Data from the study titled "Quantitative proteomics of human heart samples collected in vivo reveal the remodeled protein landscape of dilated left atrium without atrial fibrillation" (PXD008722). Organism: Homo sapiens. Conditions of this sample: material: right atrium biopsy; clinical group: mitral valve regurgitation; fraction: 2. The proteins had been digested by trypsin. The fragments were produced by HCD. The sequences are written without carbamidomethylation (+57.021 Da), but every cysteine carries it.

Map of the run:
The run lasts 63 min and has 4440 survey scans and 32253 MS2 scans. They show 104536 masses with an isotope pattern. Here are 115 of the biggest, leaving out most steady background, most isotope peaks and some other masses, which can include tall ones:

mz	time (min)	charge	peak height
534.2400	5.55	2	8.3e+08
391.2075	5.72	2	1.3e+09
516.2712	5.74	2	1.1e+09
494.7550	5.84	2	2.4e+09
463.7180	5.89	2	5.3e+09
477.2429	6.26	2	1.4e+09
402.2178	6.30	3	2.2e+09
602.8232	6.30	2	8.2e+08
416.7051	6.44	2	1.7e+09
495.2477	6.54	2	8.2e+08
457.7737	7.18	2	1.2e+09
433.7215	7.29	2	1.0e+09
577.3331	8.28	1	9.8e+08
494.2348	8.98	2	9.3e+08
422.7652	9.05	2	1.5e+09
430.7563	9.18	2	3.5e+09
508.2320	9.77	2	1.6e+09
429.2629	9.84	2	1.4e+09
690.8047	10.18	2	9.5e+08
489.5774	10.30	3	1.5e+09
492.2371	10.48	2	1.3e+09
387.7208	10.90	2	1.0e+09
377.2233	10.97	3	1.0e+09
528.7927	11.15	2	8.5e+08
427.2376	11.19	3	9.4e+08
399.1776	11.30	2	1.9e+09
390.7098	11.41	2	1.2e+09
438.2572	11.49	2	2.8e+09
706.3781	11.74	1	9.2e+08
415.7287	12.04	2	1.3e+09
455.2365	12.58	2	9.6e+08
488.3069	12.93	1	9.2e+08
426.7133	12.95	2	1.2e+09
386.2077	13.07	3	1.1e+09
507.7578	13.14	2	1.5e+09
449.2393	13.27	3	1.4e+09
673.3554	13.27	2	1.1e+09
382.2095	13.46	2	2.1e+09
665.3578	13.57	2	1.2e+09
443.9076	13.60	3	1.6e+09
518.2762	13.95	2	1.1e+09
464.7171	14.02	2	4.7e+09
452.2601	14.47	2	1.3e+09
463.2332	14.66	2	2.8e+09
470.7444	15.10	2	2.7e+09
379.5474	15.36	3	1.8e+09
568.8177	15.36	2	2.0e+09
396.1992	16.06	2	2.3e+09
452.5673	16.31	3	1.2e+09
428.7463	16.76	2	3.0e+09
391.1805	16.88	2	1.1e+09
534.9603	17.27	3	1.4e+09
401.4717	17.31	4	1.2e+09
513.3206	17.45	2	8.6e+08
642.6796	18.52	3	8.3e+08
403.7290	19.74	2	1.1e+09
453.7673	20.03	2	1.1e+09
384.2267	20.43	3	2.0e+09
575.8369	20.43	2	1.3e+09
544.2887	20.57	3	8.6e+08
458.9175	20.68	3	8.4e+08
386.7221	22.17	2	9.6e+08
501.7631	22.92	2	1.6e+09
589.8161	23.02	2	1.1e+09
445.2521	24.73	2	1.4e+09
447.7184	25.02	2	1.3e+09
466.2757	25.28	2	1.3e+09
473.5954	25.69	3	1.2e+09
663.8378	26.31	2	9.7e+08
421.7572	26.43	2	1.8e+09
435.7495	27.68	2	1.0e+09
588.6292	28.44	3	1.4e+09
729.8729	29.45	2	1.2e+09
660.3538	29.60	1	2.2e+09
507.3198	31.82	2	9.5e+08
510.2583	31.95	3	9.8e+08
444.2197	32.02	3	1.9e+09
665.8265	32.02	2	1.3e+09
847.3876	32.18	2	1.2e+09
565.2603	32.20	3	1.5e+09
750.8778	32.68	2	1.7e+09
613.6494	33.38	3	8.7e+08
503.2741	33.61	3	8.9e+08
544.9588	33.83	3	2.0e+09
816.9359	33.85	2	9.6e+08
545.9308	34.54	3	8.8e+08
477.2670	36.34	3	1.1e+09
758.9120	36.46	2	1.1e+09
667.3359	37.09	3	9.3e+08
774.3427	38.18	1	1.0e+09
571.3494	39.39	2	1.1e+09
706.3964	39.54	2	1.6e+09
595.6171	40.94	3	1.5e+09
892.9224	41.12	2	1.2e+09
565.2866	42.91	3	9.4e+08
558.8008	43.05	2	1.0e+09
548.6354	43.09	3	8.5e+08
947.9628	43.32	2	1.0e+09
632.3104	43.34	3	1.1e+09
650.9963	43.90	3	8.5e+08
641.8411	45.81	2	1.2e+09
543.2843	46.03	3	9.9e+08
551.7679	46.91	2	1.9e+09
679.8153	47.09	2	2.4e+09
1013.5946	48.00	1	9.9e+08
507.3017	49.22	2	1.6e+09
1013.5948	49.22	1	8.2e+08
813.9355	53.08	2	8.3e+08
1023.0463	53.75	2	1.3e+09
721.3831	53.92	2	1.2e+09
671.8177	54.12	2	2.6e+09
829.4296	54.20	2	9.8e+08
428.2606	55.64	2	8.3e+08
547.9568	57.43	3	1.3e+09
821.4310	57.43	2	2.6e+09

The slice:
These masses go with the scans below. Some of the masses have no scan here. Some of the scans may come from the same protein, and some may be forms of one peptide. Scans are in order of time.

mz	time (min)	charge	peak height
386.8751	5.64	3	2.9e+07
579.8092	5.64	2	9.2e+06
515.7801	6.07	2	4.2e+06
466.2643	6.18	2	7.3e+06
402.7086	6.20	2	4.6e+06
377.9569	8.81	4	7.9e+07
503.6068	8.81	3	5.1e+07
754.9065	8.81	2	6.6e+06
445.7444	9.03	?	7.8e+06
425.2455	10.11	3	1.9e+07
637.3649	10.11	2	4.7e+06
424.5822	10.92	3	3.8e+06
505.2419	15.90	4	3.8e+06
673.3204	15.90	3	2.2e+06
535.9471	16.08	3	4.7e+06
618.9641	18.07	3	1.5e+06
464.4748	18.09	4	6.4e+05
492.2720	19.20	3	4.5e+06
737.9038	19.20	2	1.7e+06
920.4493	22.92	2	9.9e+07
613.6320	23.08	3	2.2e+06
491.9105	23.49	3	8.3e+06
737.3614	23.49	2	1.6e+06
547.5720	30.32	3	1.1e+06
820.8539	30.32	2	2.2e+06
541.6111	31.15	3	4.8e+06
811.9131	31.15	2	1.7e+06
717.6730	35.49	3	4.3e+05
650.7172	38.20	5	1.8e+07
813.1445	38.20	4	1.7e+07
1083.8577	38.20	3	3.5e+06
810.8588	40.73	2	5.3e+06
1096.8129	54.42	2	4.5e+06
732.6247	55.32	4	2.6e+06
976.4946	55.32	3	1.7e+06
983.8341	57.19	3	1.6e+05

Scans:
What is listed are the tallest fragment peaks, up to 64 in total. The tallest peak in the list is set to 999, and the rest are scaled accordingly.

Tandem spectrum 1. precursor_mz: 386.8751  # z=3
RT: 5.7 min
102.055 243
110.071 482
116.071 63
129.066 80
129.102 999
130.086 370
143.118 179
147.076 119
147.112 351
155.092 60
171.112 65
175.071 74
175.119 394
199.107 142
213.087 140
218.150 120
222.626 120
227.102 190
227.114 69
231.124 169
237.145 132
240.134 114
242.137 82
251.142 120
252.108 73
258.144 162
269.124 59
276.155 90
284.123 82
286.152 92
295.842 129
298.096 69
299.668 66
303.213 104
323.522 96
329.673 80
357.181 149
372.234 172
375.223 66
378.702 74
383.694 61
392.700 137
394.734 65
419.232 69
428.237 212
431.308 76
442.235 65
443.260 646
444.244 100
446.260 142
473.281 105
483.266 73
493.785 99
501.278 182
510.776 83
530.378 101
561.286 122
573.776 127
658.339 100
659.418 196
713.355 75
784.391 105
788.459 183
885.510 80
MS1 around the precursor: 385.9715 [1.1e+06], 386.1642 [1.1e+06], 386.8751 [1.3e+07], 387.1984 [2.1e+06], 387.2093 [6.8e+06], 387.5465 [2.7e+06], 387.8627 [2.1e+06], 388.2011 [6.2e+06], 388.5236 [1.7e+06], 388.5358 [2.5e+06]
Possible identities:
  SRKEPDAVEK	confident
Fragment matches: 147.112 y1, 276.155 y2, 375.223 y3, 446.260 y4, 561.286 y5, 658.339 y6, 329.673 y6++, 372.234 b3, 501.278 b4, 251.142 b4++, 299.668 b5++, 713.355 b6, 357.181 b6++, 784.391 b7, 392.700 b7++, 442.235 b8++, 129.102 y1-H2O, 130.086 y1-NH3, 258.144 y2-H2O, 227.114 b2-NH3, 483.266 b4-H2O, 242.137 b4-H2O++, 383.694 b7-H2O++, 473.281 a4, 284.123 internal-PDA, 102.055 E immonium

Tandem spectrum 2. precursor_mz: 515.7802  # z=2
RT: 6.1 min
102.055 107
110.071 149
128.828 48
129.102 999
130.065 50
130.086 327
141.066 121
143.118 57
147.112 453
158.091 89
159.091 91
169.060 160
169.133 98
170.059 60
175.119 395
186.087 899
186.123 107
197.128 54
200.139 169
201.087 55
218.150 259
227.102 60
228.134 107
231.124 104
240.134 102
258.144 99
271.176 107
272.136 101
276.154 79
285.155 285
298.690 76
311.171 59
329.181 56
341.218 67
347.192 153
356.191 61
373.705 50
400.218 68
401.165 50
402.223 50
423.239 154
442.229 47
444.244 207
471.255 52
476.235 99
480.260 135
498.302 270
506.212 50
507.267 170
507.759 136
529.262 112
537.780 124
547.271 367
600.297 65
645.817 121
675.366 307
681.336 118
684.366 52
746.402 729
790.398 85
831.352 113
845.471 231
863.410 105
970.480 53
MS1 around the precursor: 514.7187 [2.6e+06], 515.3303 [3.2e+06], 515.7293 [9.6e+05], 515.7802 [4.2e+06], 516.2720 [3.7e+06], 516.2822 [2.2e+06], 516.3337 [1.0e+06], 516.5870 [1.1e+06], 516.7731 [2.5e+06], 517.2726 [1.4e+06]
Possible identities:
  ANVAKAEAEK	confident
Fragment matches: 147.112 y1, 276.154 y2, 347.192 y3, 476.235 y4, 547.271 y5, 675.366 y6, 746.402 y7, 373.705 y7++, 845.471 y8, 423.239 y8++, 480.260 y9++, 186.087 b2, 285.155 b3, 356.191 b4, 684.366 b7, 129.102 y1-H2O, 130.086 y1-NH3, 258.144 y2-H2O, 329.181 y3-H2O, 529.262 y5-H2O, 471.255 y9-H2O++, 169.060 b2-NH3, 158.091 a2, 507.267 p-NH3++, 200.139 internal-AK, 201.087 internal-AE, 271.176 internal-AKA, 400.218 internal-AKAE, 401.165 internal-AEAE, 102.055 E immonium

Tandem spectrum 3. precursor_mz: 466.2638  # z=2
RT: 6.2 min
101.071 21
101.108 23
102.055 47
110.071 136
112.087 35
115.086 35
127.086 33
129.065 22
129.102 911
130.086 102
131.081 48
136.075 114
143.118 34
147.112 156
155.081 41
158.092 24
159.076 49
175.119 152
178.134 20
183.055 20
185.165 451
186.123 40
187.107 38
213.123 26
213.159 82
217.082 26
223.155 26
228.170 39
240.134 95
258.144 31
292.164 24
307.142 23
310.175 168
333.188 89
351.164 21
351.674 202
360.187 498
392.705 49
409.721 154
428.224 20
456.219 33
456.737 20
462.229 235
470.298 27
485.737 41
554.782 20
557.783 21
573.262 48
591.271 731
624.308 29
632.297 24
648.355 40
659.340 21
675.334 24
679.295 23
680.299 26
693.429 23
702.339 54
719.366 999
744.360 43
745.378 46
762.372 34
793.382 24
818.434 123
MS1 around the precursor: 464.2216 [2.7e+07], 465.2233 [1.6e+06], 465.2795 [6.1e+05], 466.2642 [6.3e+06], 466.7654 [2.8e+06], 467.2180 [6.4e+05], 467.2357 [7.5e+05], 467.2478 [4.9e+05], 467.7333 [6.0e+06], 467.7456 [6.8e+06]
Possible identities:
  LVKEESAR	confident
Fragment matches: 175.119 y1, 333.188 y3, 462.229 y4, 591.271 y5, 719.366 y6, 360.187 y6++, 818.434 y7, 409.721 y7++, 213.159 b2, 470.298 b4, 158.092 y1-NH3, 573.262 y5-H2O, 702.339 y6-NH3, 351.674 y6-NH3++, 185.165 a2, 131.081 internal-SA-CO, 159.076 internal-SA, 217.082 internal-ES, 228.170 internal-VK, 240.134 internal-KE-H2O, 258.144 internal-KE, 101.108 K immonium, 102.055 E immonium, 112.087 R-NH3 immonium

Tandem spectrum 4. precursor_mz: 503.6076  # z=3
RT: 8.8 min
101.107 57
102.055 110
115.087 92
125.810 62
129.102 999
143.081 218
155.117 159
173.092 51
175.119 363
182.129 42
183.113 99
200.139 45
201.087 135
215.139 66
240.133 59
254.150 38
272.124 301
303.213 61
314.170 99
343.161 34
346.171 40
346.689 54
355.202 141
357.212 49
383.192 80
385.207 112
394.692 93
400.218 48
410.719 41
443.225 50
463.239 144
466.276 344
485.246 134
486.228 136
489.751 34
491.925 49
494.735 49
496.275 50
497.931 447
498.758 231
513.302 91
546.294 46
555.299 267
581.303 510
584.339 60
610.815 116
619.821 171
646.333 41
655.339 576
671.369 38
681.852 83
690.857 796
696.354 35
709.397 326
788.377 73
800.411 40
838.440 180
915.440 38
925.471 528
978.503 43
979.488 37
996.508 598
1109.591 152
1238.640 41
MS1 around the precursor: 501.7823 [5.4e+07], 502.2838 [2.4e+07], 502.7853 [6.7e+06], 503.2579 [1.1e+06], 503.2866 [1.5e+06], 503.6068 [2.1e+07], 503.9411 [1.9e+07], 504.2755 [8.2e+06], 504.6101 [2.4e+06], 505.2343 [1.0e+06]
Possible identities:
  KAQTLASDLDYRK	confident
Fragment matches: 303.213 y2, 466.276 y3, 581.303 y4, 655.339 y11++, 690.857 y12++, 200.139 b2, 681.852 b12++, 129.102 y1-H2O, 646.333 y11-H2O++, 182.129 b2-H2O, 183.113 b2-NH3, 101.107 a1, 497.931 p-NH3+++

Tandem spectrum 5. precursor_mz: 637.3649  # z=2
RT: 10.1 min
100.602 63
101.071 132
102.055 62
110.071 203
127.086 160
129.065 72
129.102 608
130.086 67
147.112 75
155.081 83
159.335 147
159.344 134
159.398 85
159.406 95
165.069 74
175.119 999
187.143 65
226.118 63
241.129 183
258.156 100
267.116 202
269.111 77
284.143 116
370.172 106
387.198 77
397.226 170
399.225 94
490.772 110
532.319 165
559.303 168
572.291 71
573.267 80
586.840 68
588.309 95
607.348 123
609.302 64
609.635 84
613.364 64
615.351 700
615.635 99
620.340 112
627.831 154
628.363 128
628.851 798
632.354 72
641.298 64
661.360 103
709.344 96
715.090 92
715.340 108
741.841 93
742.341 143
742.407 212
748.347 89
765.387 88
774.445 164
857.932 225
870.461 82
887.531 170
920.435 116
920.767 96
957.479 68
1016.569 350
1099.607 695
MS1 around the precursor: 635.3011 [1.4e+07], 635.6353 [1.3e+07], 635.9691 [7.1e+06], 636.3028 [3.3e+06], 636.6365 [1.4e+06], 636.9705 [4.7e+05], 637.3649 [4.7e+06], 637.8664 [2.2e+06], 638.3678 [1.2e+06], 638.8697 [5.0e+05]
Possible identities:
  TRELIEQTKR	confident
Fragment matches: 175.119 y1, 532.319 y4, 661.360 y5, 774.445 y6, 887.531 y7, 1016.569 y8, 586.840 y9++, 258.156 b2, 387.198 b3, 613.364 b5, 742.407 b6, 870.461 b7, 1099.607 b9, 241.129 b2-NH3, 370.172 b3-NH3, 628.363 p-H2O++, 628.851 p-NH3++, 101.071 Q immonium, 102.055 E immonium

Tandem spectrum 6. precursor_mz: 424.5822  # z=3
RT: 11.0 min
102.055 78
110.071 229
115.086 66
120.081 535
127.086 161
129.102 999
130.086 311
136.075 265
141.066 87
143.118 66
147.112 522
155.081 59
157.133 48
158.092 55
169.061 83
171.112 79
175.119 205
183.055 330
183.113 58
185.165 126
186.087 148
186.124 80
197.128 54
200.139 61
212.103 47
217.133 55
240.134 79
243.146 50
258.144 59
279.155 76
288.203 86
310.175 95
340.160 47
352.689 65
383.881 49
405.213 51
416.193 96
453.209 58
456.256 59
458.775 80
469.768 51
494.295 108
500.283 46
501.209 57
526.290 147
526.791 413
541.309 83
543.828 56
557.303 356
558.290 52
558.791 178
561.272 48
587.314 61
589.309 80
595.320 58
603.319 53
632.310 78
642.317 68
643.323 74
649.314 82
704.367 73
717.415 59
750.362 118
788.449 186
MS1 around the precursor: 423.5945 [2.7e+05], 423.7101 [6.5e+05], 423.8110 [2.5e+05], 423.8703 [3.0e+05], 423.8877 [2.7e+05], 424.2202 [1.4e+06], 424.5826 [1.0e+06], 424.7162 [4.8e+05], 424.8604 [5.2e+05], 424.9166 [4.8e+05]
Relative to scan 2, the neutral mass is about 241.18 Da heavier. Shared peaks include that scan's b2 and y1. Shifted by that mass, divided by the ion's charge: that scan's y4 to 717.415 (y6 here), y5 to 788.449 (y7 here), y7++ to 494.295 (y9++ here), y8++ to 543.828 (y10++ here).
Possible identities:
  ANVAKAEAEKIK	confident
Fragment matches: 147.112 y1, 717.415 y6, 788.449 y7, 458.775 y8++, 494.295 y9++, 543.828 y10++, 186.087 b2, 129.102 y1-H2O, 130.086 y1-NH3, 169.061 b2-NH3, 158.092 a2, 102.055 E immonium

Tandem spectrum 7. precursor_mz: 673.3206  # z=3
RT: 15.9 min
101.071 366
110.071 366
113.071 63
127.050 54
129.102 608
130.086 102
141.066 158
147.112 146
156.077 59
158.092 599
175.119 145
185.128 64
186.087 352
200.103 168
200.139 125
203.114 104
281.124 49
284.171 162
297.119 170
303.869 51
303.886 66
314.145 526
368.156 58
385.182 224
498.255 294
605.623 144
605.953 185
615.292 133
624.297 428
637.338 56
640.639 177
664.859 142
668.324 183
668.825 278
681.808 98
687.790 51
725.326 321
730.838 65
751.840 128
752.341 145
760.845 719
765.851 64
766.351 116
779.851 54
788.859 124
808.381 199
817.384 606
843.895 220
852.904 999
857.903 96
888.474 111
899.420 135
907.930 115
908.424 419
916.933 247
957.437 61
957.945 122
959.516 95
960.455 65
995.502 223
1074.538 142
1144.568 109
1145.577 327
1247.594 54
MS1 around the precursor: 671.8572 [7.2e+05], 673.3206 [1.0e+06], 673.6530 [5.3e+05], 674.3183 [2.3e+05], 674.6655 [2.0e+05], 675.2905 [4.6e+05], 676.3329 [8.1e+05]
Possible identities:
  NAQALASDHDYRTQYHK	confident
Fragment matches: 147.112 y1, 284.171 y2, 995.502 y7, 498.255 y7++, 1247.594 y9, 624.297 y9++, 681.808 y10++, 725.326 y11++, 760.845 y12++, 817.384 y13++, 852.904 y14++, 916.933 y15++, 186.087 b2, 314.145 b3, 385.182 b4, 908.424 b9, 129.102 y1-H2O, 130.086 y1-NH3, 615.292 y9-H2O++, 751.840 y12-H2O++, 808.381 y13-H2O++, 843.895 y14-H2O++, 907.930 y15-H2O++, 297.119 b3-NH3, 368.156 b4-NH3, 158.092 a2, 185.128 internal-AL, 200.103 internal-AQ, 101.071 Q immonium, 110.071 H immonium, 752.341 y12-H2O++ iso1

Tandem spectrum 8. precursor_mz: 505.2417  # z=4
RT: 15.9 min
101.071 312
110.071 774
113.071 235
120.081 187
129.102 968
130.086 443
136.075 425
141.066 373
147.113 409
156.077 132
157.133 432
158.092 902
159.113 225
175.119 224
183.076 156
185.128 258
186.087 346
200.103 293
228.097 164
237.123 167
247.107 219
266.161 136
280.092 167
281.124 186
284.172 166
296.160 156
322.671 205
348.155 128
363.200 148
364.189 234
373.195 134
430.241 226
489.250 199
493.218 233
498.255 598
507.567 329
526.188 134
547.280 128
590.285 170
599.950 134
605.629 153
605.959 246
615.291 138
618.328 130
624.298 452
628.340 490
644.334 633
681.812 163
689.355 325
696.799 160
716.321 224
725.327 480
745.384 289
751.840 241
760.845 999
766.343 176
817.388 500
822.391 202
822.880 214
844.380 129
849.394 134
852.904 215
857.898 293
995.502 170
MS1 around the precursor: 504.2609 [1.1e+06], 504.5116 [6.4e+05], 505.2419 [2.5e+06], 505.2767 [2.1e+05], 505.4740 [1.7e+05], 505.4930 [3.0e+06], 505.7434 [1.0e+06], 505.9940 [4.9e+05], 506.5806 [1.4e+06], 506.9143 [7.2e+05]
Same neutral mass as scan 7, in a different charge state and at about the same time. Shared peaks include that scan's y7, y7++, y9++, y10++, y11++, y12++, y13++ and y14++.
Possible identities:
  NAQALASDHDYRTQYHK	confident
Fragment matches: 147.113 y1, 284.172 y2, 995.502 y7, 498.255 y7++, 624.298 y9++, 681.812 y10++, 725.327 y11++, 760.845 y12++, 507.567 y12+++, 817.388 y13++, 852.904 y14++, 186.087 b2, 129.102 y1-H2O, 130.086 y1-NH3, 266.161 y2-H2O, 489.250 y7-H2O++, 615.291 y9-H2O++, 716.321 y11-H2O++, 751.840 y12-H2O++, 158.092 a2, 157.133 internal-AL-CO, 185.128 internal-AL, 200.103 internal-AQ, 101.071 Q immonium, 110.071 H immonium, 136.075 Y immonium

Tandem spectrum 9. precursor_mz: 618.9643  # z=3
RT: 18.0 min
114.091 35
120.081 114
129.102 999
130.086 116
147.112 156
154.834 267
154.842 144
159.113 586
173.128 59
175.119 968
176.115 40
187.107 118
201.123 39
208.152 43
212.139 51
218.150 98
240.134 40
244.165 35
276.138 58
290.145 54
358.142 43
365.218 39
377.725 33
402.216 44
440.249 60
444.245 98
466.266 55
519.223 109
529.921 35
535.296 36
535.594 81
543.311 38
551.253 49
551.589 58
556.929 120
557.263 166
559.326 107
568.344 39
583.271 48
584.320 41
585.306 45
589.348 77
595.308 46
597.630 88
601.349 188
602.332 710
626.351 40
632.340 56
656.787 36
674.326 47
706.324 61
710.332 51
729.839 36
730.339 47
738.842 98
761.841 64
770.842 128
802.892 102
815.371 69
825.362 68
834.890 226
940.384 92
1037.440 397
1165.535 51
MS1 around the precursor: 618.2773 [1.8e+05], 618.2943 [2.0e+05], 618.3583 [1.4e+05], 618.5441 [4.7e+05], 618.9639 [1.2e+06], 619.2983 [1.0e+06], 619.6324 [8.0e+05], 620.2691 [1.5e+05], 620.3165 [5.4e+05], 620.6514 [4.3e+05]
Possible identities:
  SVKEVM[Oxidation]KPDDDETFAK	confident
Fragment matches: 147.112 y1, 218.150 y2, 365.218 y3, 466.266 y4, 595.308 y5, 710.332 y6, 825.362 y7, 940.384 y8, 1037.440 y9, 519.223 y9++, 1165.535 y10, 583.271 y10++, 656.787 y11++, 706.324 y12++, 770.842 y13++, 834.890 y14++, 556.929 y14+++, 187.107 b2, 444.245 b4, 543.311 b5, 129.102 y1-H2O, 130.086 y1-NH3, 201.123 y2-NH3, 674.326 y12-CH4SO++, 738.842 y13-CH4SO++, 761.841 y13-H2O++, 802.892 y14-CH4SO++, 626.351 b6-CH4SO, 159.113 a2, 597.630 p-CH4SO+++, 120.081 F immonium, 557.263 y14+++ iso1

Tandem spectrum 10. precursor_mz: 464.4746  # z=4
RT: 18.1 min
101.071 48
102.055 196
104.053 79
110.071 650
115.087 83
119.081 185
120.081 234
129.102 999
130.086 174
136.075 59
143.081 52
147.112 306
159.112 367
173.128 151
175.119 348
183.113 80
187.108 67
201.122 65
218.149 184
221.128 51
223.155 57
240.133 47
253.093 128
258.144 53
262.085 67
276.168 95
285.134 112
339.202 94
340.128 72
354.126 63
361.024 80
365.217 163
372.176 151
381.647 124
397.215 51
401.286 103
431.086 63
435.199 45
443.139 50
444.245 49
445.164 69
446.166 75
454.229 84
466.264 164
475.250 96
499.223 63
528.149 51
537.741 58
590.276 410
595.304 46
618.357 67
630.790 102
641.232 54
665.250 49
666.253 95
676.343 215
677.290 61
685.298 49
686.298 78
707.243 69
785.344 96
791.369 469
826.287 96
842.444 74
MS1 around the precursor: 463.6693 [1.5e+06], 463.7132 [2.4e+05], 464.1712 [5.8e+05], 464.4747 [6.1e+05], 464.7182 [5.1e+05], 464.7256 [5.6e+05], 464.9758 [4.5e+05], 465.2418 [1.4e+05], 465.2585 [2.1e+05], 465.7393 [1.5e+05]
The same neutral mass as scan 9, in a different charge state and at about the same time. Recurring here: scan 9's b2, b4, y1, y2, y3, y4 and y5.
Possible identities:
  SVKEVM[Oxidation]KPDDDETFAK	fairly confident
Fragment matches: 147.112 y1, 218.149 y2, 365.217 y3, 183.113 y3++, 466.264 y4, 595.304 y5, 187.108 b2, 444.245 b4, 630.790 b11++, 129.102 y1-H2O, 130.086 y1-NH3, 201.122 y2-NH3, 159.112 a2, 443.139 internal-PDDD, 102.055 E immonium, 104.053 M immonium, 120.081 F immonium

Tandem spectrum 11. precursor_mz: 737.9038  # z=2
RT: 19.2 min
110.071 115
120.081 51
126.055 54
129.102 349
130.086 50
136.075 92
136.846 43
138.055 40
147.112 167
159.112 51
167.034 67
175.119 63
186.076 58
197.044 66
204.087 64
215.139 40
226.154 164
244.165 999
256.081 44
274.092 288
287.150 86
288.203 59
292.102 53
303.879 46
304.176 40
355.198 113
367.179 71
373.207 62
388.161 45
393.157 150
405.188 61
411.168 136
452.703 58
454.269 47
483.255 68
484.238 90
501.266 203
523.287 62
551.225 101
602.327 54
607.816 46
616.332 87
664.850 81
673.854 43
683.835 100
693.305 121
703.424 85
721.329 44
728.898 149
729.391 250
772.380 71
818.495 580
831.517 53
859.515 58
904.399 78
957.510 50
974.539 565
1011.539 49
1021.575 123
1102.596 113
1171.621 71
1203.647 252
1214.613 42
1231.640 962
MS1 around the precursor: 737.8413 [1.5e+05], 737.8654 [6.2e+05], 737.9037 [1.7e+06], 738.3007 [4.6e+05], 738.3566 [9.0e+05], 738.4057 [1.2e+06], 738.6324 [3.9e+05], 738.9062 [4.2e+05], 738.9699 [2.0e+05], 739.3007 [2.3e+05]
Possible identities:
  FRLTGKGVDQEPK	confident
Fragment matches: 147.112 y1, 244.165 y2, 373.207 y3, 501.266 y4, 772.380 y7, 1171.621 y11, 304.176 b2, 703.424 b6, 859.515 b8, 974.539 b9, 1102.596 b10, 1231.640 b11, 664.850 b12++, 129.102 y1-H2O, 130.086 y1-NH3, 226.154 y2-H2O, 355.198 y3-H2O, 483.255 y4-H2O, 484.238 y4-NH3, 287.150 b2-NH3, 1214.613 b11-NH3, 607.816 b11-NH3++, 831.517 a8, 1203.647 a11, 728.898 p-H2O++, 729.391 p-NH3++, 215.139 internal-LT, 120.081 F immonium

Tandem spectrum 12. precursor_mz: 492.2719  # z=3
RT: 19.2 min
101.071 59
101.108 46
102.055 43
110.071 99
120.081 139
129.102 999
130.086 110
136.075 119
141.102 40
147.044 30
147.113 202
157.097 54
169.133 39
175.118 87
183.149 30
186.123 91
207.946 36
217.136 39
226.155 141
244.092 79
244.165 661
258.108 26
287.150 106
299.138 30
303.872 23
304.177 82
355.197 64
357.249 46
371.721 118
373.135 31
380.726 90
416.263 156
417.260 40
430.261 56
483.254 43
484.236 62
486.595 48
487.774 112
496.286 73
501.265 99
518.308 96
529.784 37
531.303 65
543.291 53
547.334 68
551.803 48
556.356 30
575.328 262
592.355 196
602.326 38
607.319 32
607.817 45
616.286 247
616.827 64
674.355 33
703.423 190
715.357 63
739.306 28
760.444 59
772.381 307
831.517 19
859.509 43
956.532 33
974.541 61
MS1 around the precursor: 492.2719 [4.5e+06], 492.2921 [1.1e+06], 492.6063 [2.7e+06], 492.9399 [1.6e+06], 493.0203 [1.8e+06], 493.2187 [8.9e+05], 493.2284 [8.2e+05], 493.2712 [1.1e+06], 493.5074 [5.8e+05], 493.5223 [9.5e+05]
Same neutral mass as scan 11, in a different charge state and at about the same time. Shared peaks include scan 11's b2, b6, b8, b9, y1, y2, y4 and y7.
Possible identities:
  FRLTGKGVDQEPK	confident
Fragment matches: 147.113 y1, 244.165 y2, 501.265 y4, 715.357 y6, 772.381 y7, 304.177 b2, 417.260 b3, 518.308 b4, 575.328 b5, 703.423 b6, 760.444 b7, 380.726 b7++, 859.509 b8, 430.261 b8++, 974.541 b9, 487.774 b9++, 551.803 b10++, 129.102 y1-H2O, 130.086 y1-NH3, 226.155 y2-H2O, 355.197 y3-H2O, 483.254 y4-H2O, 484.236 y4-NH3, 287.150 b2-NH3, 371.721 b7-H2O++, 956.532 b9-H2O, 543.291 b10-NH3++, 607.319 b11-H2O++, 547.334 a5, 831.517 a8, 486.595 p-NH3+++, 157.097 internal-GV, 186.123 internal-GK, 244.092 internal-DQ, 258.108 internal-QE, 373.135 internal-DQE, 101.071 Q immonium, 101.108 K immonium, 102.055 E immonium, 120.081 F immonium, 607.817 b11-H2O++ iso1

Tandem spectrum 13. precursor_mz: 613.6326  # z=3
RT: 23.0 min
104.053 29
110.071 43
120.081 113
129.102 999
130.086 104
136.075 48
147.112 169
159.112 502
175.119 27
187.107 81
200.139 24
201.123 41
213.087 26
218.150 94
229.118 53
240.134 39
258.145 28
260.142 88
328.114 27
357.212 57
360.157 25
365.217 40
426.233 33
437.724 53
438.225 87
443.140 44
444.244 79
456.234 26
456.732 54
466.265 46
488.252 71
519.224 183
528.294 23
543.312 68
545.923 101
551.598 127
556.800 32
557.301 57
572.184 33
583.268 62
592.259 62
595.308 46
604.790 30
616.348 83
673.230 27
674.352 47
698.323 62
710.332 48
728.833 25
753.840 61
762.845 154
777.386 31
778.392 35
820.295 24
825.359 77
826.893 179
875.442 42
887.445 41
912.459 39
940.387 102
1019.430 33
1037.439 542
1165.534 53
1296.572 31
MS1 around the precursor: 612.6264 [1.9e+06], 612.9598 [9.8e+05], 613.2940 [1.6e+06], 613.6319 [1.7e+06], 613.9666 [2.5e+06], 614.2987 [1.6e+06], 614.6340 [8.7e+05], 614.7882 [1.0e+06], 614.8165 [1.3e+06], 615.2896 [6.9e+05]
Compared with scan 10, this peptide measures about 15.99 Da lighter. The peaks in common include scan 10's b2, b4, y1, y2, y3, y4 and y5.
Possible identities:
  SVKEVMKPDDDETFAK	confident
Fragment matches: 147.112 y1, 218.150 y2, 365.217 y3, 466.265 y4, 595.308 y5, 710.332 y6, 825.359 y7, 940.387 y8, 1037.439 y9, 519.224 y9++, 1165.534 y10, 583.268 y10++, 1296.572 y11, 698.323 y12++, 762.845 y13++, 826.893 y14++, 551.598 y14+++, 187.107 b2, 444.244 b4, 543.312 b5, 674.352 b6, 129.102 y1-H2O, 130.086 y1-NH3, 200.139 y2-H2O, 201.123 y2-NH3, 1019.430 y9-H2O, 753.840 y13-H2O++, 426.233 b4-H2O, 728.833 b13-H2O++, 159.112 a2, 213.087 internal-PD, 229.118 internal-EV, 240.134 internal-KE-H2O, 258.145 internal-KE, 260.142 internal-MK, 328.114 internal-PDD, 357.212 internal-VKE, 360.157 internal-EVM, 443.140 internal-PDDD, 488.252 internal-KEVM, 572.184 internal-PDDDE, 673.230 internal-PDDDET, 104.053 M immonium, 120.081 F immonium

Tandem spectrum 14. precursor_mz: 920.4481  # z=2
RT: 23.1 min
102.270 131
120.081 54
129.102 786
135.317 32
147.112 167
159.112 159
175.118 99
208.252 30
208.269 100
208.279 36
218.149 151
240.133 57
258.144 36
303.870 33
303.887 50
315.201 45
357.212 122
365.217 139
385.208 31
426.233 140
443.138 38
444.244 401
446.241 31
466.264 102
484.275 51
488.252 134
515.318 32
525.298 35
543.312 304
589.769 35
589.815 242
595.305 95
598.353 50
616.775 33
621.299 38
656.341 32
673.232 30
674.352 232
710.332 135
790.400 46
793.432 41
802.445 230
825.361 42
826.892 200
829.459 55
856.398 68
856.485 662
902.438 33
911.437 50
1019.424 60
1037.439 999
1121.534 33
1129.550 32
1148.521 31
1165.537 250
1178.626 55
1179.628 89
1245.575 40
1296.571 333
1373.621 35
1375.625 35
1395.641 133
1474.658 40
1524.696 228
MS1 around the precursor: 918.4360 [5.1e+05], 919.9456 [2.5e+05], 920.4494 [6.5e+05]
Possible identities:
  SVKEVMKPDDDETFAK with an M+1 precursor	confident
Fragment matches: 147.112 y1, 218.149 y2, 365.217 y3, 466.264 y4, 595.305 y5, 710.332 y6, 825.361 y7, 1037.439 y9, 1165.537 y10, 1296.571 y11, 1395.641 y12, 1524.696 y13, 826.892 y14++, 315.201 b3, 444.244 b4, 543.312 b5, 674.352 b6, 802.445 b7, 1129.550 b10, 1373.621 b12, 1474.658 b13, 129.102 y1-H2O, 1019.424 y9-H2O, 426.233 b4-H2O, 525.298 b5-H2O, 656.341 b6-H2O, 159.112 a2, 515.318 a5, 911.437 p-NH3++, 240.133 internal-KE-H2O, 258.144 internal-KE, 357.212 internal-VKE, 443.138 internal-PDDD, 488.252 internal-KEVM, 673.232 internal-PDDDET, 120.081 F immonium

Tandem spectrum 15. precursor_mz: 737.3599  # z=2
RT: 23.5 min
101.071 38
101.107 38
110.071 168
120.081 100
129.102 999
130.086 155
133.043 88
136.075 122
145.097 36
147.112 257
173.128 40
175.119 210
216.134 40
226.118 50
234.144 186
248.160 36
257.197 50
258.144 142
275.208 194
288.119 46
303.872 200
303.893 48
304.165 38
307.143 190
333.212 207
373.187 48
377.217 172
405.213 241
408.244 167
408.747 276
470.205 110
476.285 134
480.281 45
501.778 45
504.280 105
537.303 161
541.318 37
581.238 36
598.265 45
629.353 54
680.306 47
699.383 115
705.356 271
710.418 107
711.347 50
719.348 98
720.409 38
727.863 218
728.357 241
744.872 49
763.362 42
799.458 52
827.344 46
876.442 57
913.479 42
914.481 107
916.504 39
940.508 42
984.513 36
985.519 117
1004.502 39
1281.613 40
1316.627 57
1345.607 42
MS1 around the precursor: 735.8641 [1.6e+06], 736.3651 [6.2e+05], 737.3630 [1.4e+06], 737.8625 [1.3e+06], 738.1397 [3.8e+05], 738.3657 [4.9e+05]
Possible identities:
  KSAM[Oxidation]ETVLQYCK	confident
Fragment matches: 147.112 y1, 307.143 y2, 470.205 y3, 598.265 y4, 711.347 y5, 1345.607 y11, 216.134 b2, 763.362 b7, 876.442 b8, 1004.502 b9, 129.102 y1-H2O, 130.086 y1-NH3, 581.238 y4-NH3, 1281.613 y11-CH4SO, 940.508 b9-CH4SO, 101.107 a1, 705.356 p-CH4SO++, 728.357 p-H2O++, 405.213 internal-LQY, 504.280 internal-VLQY, 101.071 Q immonium, 133.043 C(cam) immonium, 136.075 Y immonium

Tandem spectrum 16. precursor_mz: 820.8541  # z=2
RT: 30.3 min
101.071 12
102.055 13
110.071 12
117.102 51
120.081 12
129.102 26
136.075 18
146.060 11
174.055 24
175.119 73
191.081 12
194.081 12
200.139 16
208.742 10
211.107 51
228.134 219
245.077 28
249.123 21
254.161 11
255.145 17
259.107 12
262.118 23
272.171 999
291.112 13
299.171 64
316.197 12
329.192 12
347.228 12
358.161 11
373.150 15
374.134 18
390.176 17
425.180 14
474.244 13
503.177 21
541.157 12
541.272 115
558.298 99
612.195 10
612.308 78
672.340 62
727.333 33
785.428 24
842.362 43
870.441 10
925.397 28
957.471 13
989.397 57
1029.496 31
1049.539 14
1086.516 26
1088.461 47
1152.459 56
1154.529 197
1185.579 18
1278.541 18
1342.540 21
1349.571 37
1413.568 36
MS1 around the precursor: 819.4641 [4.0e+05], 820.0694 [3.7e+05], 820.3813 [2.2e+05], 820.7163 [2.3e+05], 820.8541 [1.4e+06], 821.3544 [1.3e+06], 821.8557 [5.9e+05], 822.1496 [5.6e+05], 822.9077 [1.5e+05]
Possible identities:
  VQAW[Trp->Kynurenin]YM[Oxidation]DDAPGDPR	fairly confident
Fragment matches: 175.119 y1, 272.171 y2, 541.272 y5, 612.308 y6, 727.333 y7, 842.362 y8, 989.397 y9, 1152.459 y10, 1342.540 y11, 1413.568 y12, 228.134 b2, 299.171 b3, 254.161 y2-H2O, 255.145 y2-NH3, 925.397 y9-CH4SO, 1088.461 y10-CH4SO, 1278.541 y11-CH4SO, 1349.571 y12-CH4SO, 211.107 b2-NH3, 200.139 a2, 262.118 internal-AW[Trp->Kynurenin], 390.176 internal-QAW[Trp->Kynurenin], 425.180 internal-AW[Trp->Kynurenin]Y, 541.157 internal-YM[Oxidation]DD, 101.071 Q immonium, 136.075 Y immonium

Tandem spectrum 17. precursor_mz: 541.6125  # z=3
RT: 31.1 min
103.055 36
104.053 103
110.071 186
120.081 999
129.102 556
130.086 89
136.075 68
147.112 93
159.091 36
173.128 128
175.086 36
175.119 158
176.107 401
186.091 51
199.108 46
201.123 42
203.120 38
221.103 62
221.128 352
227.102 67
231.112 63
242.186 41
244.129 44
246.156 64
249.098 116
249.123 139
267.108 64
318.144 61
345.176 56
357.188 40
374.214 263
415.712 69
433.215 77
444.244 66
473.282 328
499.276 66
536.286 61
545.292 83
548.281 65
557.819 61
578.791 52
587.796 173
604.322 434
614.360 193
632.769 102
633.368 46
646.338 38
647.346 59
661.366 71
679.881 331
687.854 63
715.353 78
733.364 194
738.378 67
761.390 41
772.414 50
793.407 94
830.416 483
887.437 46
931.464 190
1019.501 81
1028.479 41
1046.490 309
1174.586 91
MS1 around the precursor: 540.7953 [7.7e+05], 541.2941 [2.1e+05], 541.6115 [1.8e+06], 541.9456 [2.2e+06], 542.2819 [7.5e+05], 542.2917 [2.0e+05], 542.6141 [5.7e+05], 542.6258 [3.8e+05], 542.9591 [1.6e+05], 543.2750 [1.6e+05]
Possible identities:
  FTSIKDTPEMVQAR	confident
Fragment matches: 175.119 y1, 246.156 y2, 374.214 y3, 473.282 y4, 604.322 y5, 733.364 y6, 830.416 y7, 415.712 y7++, 931.464 y8, 1046.490 y9, 1174.586 y10, 587.796 y10++, 687.854 y12++, 738.378 y13++, 249.123 b2, 793.407 b7, 1019.501 b9, 357.188 y3-NH3, 715.353 y6-H2O, 1028.479 y9-H2O, 578.791 y10-H2O++, 231.112 b2-H2O, 318.144 b3-H2O, 221.128 a2, 173.128 internal-SI-CO, 199.108 internal-TP, 201.123 internal-SI, 227.102 internal-PE, 242.186 internal-IK, 244.129 internal-KD, 345.176 internal-KDT, 444.244 internal-SIKD, 104.053 M immonium, 120.081 F immonium

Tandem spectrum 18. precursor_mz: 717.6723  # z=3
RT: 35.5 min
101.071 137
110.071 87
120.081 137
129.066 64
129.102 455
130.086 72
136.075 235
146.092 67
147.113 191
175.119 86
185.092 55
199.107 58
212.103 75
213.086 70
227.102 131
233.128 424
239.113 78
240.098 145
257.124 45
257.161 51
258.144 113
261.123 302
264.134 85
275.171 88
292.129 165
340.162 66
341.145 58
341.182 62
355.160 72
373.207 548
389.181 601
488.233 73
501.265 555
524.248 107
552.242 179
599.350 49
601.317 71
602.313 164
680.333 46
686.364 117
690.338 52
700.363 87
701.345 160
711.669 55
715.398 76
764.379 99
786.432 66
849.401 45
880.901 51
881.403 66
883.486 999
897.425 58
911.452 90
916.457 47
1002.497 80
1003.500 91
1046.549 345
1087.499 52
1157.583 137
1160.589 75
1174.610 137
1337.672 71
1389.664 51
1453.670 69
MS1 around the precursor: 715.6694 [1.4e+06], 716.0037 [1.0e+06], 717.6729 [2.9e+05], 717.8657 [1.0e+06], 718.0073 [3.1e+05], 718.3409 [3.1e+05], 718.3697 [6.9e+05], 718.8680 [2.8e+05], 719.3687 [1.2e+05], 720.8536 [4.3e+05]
Possible identities:
  QQTPDKPSPNM[Oxidation]FYIDPEK	confident
Fragment matches: 147.113 y1, 373.207 y3, 488.233 y4, 601.317 y5, 764.379 y6, 911.452 y7, 1453.670 y12, 897.425 y15++, 257.124 b2, 129.102 y1-H2O, 130.086 y1-NH3, 258.144 y2-H2O, 1389.664 y12-CH4SO, 239.113 b2-H2O, 240.098 b2-NH3, 340.162 b3-H2O, 341.145 b3-NH3, 552.242 b5-H2O, 680.333 b6-H2O, 880.901 b15-H2O++, 881.403 b15-NH3++, 101.071 a1, 711.669 p-H2O+++, 341.182 internal-PDK, 120.081 F immonium, 136.075 Y immonium
Likely co-fragmented peptide: PYQYPALTPEQK [z=2] - 261.123 b2, 275.171 y2, 389.181 b3, 501.265 y4, 602.313 y5, 715.398 y6, 786.432 y7, 883.486 y8, 1046.549 y9, 1174.610 y10, 1337.672 y11

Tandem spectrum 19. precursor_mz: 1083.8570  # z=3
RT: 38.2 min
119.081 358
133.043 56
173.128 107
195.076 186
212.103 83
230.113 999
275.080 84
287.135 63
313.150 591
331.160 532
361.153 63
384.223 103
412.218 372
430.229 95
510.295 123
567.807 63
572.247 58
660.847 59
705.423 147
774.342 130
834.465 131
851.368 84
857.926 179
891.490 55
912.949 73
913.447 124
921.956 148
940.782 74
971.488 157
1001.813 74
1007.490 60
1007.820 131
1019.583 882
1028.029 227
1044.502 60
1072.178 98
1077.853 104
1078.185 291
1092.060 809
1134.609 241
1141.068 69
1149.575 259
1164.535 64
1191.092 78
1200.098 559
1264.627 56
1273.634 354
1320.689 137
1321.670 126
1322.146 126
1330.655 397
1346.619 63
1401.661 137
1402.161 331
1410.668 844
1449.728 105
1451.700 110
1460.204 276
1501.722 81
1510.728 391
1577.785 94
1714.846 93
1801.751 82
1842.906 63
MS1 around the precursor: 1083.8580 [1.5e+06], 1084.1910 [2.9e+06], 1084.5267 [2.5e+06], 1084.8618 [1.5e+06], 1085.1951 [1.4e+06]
Possible identities:
  TQTVCNFTDGALVQHQEWDGKESTITRK	confident
Fragment matches: 705.423 y6, 834.465 y7, 1019.583 y9, 510.295 y9++, 1134.609 y10, 567.807 y10++, 1320.689 y11, 660.847 y11++, 1449.728 y12, 1577.785 y13, 1714.846 y14, 857.926 y14++, 1842.906 y15, 921.956 y15++, 971.488 y16++, 1028.029 y17++, 1092.060 y19++, 1149.575 y20++, 1200.098 y21++, 1273.634 y22++, 1330.655 y23++, 1410.668 y24++, 1460.204 y25++, 1510.728 y26++, 1007.490 y26+++, 230.113 b2, 331.160 b3, 430.229 b4, 851.368 b7, 912.949 y15-H2O++, 913.447 y15-NH3++, 1141.068 y20-NH3++, 1191.092 y21-H2O++, 1264.627 y22-H2O++, 1322.146 y23-NH3++, 1401.661 y24-H2O++, 1402.161 y24-NH3++, 1451.700 y25-NH3++, 1501.722 y26-H2O++, 212.103 b2-H2O, 313.150 b3-H2O, 412.218 b4-H2O, 572.247 b5-H2O, 1077.853 p-H2O+++, 1078.185 p-NH3+++, 275.080 internal-CN, 361.153 internal-TVC, 133.043 C(cam) immonium, 1007.820 y26+++ iso1

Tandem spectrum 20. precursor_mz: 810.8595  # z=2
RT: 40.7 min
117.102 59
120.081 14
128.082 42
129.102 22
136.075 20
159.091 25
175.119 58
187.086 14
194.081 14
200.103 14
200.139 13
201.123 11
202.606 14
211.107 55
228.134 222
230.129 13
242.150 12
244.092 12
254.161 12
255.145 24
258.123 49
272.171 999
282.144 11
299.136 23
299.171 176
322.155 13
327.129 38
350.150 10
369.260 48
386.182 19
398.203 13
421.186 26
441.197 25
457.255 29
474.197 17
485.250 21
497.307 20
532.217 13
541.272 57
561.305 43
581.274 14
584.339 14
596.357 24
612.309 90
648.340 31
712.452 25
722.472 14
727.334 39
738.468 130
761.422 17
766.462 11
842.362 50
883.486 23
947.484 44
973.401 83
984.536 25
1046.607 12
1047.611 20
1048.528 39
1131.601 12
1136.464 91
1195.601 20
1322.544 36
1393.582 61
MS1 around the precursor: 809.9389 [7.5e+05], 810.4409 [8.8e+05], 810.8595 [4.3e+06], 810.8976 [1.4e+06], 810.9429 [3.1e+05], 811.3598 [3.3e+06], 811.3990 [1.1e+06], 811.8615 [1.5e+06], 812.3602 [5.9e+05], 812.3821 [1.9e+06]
Relative to scan 16, this peptide measures about 19.99 Da lighter. Shared peaks include that scan's b2, b3, y1, y2, y5, y6, y7 and y8. Moved by the same mass: that scan's y11 to 1322.544, y12 to 1393.582.
Possible identities:
  VQAWYMDDAPGDPR	confident
Fragment matches: 175.119 y1, 272.171 y2, 541.272 y5, 612.309 y6, 727.334 y7, 842.362 y8, 973.401 y9, 1136.464 y10, 1322.544 y11, 1393.582 y12, 228.134 b2, 299.171 b3, 485.250 b4, 254.161 y2-H2O, 255.145 y2-NH3, 211.107 b2-NH3, 282.144 b3-NH3, 200.139 a2, 457.255 a4, 200.103 internal-QA, 230.129 internal-AW-CO, 258.123 internal-AW, 322.155 internal-WY-CO, 350.150 internal-WY, 386.182 internal-QAW, 421.186 internal-AWY, 136.075 Y immonium, 159.091 W immonium

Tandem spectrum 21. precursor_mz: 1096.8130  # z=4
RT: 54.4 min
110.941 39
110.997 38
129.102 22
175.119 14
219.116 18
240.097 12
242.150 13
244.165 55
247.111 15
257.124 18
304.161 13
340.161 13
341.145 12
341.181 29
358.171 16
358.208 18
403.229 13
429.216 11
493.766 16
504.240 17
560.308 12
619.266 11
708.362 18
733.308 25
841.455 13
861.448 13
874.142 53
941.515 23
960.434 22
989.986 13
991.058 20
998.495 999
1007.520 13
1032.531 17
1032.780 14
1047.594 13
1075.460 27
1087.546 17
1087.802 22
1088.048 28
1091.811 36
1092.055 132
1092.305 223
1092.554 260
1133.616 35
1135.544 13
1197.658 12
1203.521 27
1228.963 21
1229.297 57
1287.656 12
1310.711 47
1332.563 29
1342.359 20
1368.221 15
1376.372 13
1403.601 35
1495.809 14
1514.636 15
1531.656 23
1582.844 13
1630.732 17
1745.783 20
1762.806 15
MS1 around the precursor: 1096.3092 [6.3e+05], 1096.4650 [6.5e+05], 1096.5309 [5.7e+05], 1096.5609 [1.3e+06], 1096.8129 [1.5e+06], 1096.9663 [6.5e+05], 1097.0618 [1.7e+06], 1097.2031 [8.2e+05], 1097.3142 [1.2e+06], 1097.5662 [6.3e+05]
Possible identities:
  QQTPDKPSPNMFYIDPEKGDIVTVVSPALLDRETLENPK with an M+2 precursor	fairly confident
Fragment matches: 244.165 y2, 358.208 y3, 493.766 y8++, 1495.809 y13, 1582.844 y14, 841.455 y15++, 941.515 y17++, 991.058 y18++, 1047.594 y19++, 1133.616 y21++, 1197.658 y22++, 1310.711 y24++, 874.142 y24+++, 1368.221 y25++, 1228.963 y33+++, 257.124 b2, 358.171 b3, 1762.806 b15, 129.102 y1-H2O, 341.181 y3-NH3, 240.097 b2-NH3, 340.161 b3-H2O, 341.145 b3-NH3, 1745.783 b15-NH3, 1091.811 p-H2O++++, 1092.055 p-NH3++++, 1092.305 p-NH3++++ iso1, 1092.554 p-NH3++++ iso2, 1229.297 y33+++ iso1

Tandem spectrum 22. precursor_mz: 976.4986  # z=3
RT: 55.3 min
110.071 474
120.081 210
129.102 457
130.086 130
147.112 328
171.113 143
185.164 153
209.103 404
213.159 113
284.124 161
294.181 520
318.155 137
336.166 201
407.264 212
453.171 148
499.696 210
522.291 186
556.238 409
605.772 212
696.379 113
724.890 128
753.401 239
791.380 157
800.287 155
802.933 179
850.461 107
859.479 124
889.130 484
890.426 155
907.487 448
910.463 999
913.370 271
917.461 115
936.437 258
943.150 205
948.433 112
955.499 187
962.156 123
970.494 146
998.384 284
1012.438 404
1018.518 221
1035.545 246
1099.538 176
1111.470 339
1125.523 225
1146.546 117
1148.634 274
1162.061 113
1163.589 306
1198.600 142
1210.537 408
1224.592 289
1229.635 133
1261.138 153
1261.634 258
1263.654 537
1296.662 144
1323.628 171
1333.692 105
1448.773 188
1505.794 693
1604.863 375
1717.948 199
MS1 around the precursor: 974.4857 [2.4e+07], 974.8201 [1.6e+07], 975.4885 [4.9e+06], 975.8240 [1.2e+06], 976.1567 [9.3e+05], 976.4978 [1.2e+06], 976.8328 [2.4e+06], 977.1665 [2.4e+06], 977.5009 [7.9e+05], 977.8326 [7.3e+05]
Possible identities:
  TPHAEDM[Oxidation]AELVIVGGKDIQGSLQDIFK	confident
Fragment matches: 147.112 y1, 294.181 y2, 407.264 y3, 522.291 y4, 850.461 y7, 907.487 y8, 1035.545 y9, 1148.634 y10, 1263.654 y11, 696.379 y12++, 1448.773 y13, 724.890 y13++, 1505.794 y14, 753.401 y14++, 1604.863 y15, 802.933 y15++, 1717.948 y16, 859.479 y16++, 1296.662 y24++, 910.463 y25+++, 336.166 b3, 998.384 b9, 499.696 b9++, 1111.470 b10, 556.238 b10++, 1210.537 b11, 605.772 b11++, 1323.628 b12, 890.426 b17++, 129.102 y1-H2O, 130.086 y1-NH3, 1018.518 y9-NH3, 318.155 b3-H2O, 1146.546 b11-CH4SO, 171.113 a2, 970.494 p-H2O+++, 185.164 internal-LV-CO, 209.103 internal-HA, 213.159 internal-LV, 453.171 internal-HAED, 110.071 H immonium, 120.081 F immonium

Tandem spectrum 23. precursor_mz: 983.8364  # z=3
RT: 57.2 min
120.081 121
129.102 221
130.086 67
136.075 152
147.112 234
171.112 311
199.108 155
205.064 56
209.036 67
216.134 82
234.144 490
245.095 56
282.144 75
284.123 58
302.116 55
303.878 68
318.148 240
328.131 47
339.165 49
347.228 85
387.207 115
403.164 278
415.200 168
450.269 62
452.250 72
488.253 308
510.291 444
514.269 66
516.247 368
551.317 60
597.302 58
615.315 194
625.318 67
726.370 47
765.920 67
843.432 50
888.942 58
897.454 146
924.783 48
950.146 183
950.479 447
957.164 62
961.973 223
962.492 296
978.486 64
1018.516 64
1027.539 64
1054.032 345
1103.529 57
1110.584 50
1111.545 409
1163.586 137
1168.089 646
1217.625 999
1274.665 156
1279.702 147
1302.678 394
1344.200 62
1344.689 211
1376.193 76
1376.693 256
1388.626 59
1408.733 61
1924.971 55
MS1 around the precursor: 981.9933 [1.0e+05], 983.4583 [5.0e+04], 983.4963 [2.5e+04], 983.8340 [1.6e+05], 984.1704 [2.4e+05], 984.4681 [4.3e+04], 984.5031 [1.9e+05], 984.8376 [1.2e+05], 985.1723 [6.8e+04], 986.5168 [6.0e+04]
Possible identities:
  TPM[Oxidation]GIVLDALEQQEEGINRLTDYISK	confident
Fragment matches: 147.112 y1, 234.144 y2, 347.228 y3, 510.291 y4, 625.318 y5, 726.370 y6, 1279.702 y11, 1408.733 y12, 897.454 y15++, 961.973 y16++, 1018.516 y17++, 1054.032 y18++, 1111.545 y19++, 1168.089 y20++, 1217.625 y21++, 1302.678 y23++, 1376.193 y24++, 950.146 y25+++, 199.108 b2, 403.164 b4, 516.247 b5, 615.315 b6, 843.432 b8, 1027.539 b10, 129.102 y1-H2O, 130.086 y1-NH3, 216.134 y2-H2O, 888.942 y15-NH3++, 1344.200 y24-CH4SO++, 282.144 b3-CH4SO, 328.131 b3-H2O, 339.165 b4-CH4SO, 452.250 b5-CH4SO, 551.317 b6-CH4SO, 597.302 b6-H2O, 171.112 a2, 318.148 a3, 488.253 a5, 205.064 internal-M[Oxidation]G, 245.095 internal-PM[Oxidation], 302.116 internal-PM[Oxidation]G, 415.200 internal-PM[Oxidation]GI, 514.269 internal-PM[Oxidation]GIV, 136.075 Y immonium, 950.479 y25+++ iso1

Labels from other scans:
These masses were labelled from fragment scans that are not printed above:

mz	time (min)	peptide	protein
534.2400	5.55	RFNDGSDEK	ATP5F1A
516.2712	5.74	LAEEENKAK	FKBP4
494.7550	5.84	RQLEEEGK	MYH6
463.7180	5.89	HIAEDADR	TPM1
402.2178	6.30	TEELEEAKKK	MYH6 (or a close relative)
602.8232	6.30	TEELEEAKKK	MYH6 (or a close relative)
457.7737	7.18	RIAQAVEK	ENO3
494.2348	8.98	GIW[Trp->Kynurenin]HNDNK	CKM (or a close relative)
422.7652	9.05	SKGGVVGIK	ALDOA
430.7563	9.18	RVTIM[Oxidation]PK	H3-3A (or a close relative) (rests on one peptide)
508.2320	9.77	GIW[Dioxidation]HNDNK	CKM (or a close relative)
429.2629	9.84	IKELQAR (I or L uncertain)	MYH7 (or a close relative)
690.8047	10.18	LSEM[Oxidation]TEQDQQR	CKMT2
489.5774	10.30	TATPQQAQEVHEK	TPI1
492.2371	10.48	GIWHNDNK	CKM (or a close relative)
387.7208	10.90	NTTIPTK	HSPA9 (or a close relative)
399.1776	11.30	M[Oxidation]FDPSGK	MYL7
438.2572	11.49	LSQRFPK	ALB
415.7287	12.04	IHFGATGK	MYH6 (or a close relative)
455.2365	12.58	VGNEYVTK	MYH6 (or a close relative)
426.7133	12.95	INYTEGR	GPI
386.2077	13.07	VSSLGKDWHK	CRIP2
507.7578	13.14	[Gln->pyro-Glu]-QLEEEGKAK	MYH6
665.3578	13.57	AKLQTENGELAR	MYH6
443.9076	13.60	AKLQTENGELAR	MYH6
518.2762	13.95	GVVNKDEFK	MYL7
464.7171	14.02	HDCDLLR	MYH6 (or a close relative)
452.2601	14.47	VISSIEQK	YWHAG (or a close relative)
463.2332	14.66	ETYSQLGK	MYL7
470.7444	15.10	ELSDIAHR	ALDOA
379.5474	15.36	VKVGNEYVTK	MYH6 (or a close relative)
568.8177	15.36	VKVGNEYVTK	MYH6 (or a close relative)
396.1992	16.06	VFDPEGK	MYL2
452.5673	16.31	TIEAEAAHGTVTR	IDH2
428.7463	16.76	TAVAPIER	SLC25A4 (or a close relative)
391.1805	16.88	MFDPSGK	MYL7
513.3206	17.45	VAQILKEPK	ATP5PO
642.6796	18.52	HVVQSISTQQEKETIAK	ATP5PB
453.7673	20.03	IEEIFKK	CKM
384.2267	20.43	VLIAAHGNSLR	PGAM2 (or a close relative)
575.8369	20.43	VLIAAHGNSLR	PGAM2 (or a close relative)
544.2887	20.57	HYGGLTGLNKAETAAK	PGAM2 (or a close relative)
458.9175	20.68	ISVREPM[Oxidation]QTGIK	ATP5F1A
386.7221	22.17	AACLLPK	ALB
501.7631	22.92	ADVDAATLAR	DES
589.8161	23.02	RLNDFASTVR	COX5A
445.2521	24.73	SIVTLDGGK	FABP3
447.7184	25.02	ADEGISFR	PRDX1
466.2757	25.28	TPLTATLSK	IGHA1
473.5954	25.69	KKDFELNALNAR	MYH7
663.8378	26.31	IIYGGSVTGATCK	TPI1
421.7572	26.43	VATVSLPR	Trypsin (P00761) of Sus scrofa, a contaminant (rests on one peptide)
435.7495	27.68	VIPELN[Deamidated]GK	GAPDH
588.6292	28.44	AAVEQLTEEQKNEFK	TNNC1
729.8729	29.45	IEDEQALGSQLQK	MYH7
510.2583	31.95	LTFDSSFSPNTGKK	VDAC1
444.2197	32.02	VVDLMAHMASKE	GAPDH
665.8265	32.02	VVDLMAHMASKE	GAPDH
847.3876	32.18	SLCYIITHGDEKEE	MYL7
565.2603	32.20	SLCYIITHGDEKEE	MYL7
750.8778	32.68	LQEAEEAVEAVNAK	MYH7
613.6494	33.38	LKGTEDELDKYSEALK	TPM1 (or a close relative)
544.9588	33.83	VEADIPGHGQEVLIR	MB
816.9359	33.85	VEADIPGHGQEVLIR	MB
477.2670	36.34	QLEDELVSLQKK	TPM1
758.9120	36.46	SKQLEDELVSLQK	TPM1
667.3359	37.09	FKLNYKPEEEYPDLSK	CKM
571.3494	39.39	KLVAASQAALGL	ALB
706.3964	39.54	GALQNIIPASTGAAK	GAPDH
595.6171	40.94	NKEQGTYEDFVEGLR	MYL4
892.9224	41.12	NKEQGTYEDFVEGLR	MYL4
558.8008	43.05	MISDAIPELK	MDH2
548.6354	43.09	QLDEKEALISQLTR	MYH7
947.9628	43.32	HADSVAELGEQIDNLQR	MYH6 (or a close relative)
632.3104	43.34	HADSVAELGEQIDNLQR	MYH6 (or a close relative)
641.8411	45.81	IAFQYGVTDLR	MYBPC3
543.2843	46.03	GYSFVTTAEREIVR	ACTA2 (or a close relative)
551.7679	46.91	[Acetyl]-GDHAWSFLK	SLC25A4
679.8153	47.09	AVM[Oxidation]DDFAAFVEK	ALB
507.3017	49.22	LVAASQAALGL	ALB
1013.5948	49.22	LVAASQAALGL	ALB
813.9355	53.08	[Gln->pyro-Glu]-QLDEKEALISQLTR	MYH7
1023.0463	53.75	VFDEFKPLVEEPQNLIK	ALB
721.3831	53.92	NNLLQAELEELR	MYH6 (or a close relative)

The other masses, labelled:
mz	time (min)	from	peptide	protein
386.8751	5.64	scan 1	SRKEPDAVEK	SVIL
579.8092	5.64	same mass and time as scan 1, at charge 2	SRKEPDAVEK	SVIL
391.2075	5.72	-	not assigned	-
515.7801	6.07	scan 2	ANVAKAEAEK	MRPL12
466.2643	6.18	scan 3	LVKEESAR	SVIL
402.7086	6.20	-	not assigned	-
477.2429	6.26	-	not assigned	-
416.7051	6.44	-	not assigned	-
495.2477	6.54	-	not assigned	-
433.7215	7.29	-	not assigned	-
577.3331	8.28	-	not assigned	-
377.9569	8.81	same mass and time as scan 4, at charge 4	KAQTLASDLDYRK	NRAP
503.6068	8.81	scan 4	KAQTLASDLDYRK	NRAP
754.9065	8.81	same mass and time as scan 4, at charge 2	KAQTLASDLDYRK	NRAP
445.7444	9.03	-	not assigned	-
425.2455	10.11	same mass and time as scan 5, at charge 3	TRELIEQTKR	THOP1
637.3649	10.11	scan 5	TRELIEQTKR	THOP1
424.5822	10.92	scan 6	ANVAKAEAEKIK	MRPL12
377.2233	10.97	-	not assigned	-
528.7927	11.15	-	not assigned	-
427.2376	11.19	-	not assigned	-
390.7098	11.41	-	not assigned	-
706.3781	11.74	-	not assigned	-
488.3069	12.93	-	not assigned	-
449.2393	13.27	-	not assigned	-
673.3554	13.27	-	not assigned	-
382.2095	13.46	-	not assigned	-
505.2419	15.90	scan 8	NAQALASDHDYRTQYHK	NRAP
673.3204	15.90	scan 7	NAQALASDHDYRTQYHK	NRAP
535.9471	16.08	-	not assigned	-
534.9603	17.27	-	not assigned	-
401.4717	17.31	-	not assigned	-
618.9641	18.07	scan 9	SVKEVM[Oxidation]KPDDDETFAK	SVIL
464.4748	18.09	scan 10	SVKEVM[Oxidation]KPDDDETFAK	SVIL
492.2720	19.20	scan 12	FRLTGKGVDQEPK	CDH13
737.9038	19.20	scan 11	FRLTGKGVDQEPK	CDH13
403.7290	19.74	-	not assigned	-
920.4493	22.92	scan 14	SVKEVMKPDDDETFAK with an M+1 precursor	SVIL
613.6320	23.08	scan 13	SVKEVMKPDDDETFAK	SVIL
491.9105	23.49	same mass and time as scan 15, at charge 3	KSAM[Oxidation]ETVLQYCK	SVIL
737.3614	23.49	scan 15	KSAM[Oxidation]ETVLQYCK	SVIL
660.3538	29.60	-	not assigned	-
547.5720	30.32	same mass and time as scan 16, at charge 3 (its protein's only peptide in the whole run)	VQAW[Trp->Kynurenin]YM[Oxidation]DDAPGDPR	ADI1 (rests on one peptide)
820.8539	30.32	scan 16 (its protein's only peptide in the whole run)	VQAW[Trp->Kynurenin]YM[Oxidation]DDAPGDPR	ADI1 (rests on one peptide)
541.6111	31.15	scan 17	FTSIKDTPEMVQAR	NRAP
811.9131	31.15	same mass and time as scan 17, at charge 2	FTSIKDTPEMVQAR	NRAP
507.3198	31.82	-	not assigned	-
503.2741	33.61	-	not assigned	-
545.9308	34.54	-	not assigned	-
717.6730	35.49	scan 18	QQTPDKPSPNM[Oxidation]FYIDPEK	CDH13
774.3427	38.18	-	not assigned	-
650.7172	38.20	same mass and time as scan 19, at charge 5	TQTVCNFTDGALVQHQEWDGKESTITRK	FABP5 (or a close relative)
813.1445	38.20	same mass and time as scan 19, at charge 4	TQTVCNFTDGALVQHQEWDGKESTITRK	FABP5 (or a close relative)
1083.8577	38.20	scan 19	TQTVCNFTDGALVQHQEWDGKESTITRK	FABP5 (or a close relative)
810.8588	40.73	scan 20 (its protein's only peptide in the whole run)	VQAWYMDDAPGDPR	ADI1 (rests on one peptide)
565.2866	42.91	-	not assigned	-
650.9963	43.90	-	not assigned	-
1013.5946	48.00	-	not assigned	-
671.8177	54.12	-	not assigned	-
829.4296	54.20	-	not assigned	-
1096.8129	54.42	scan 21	QQTPDKPSPNMFYIDPEKGDIVTVVSPALLDRETLENPK with an M+2 precursor	CDH13
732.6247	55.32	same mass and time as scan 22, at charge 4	TPHAEDM[Oxidation]AELVIVGGKDIQGSLQDIFK	CDH13
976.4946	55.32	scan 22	TPHAEDM[Oxidation]AELVIVGGKDIQGSLQDIFK	CDH13
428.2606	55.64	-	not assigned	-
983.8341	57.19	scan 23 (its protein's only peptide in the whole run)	TPM[Oxidation]GIVLDALEQQEEGINRLTDYISK	ARL6IP5 (rests on one peptide)
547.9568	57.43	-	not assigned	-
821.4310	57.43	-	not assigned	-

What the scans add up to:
- Scans 1, 3, 9, 10, 13, 14 and 15: 4 peptides of Supervillin (SVIL, O95425). These scans cover residues 139-148, 310-317, 1295-1310 and 2081-2092 of its 2214 residues.
- Scans 2 and 6: 2 peptides of Large ribosomal subunit protein bL12m (MRPL12, P52815). These scans cover residues 174-185 of its 198 residues.
- Scans 4, 7, 8 and 17: 3 peptides of Nebulin-related-anchoring protein (NRAP, Q86VF7). These scans cover residues 642-654, 970-983 and 1371-1387 of its 1730 residues.
- Scans 11, 12, 18, 21 and 22: 4 peptides of Cadherin-13 (CDH13, P55290). These scans cover residues 100-126, 173-185 and 288-326 of its 713 residues.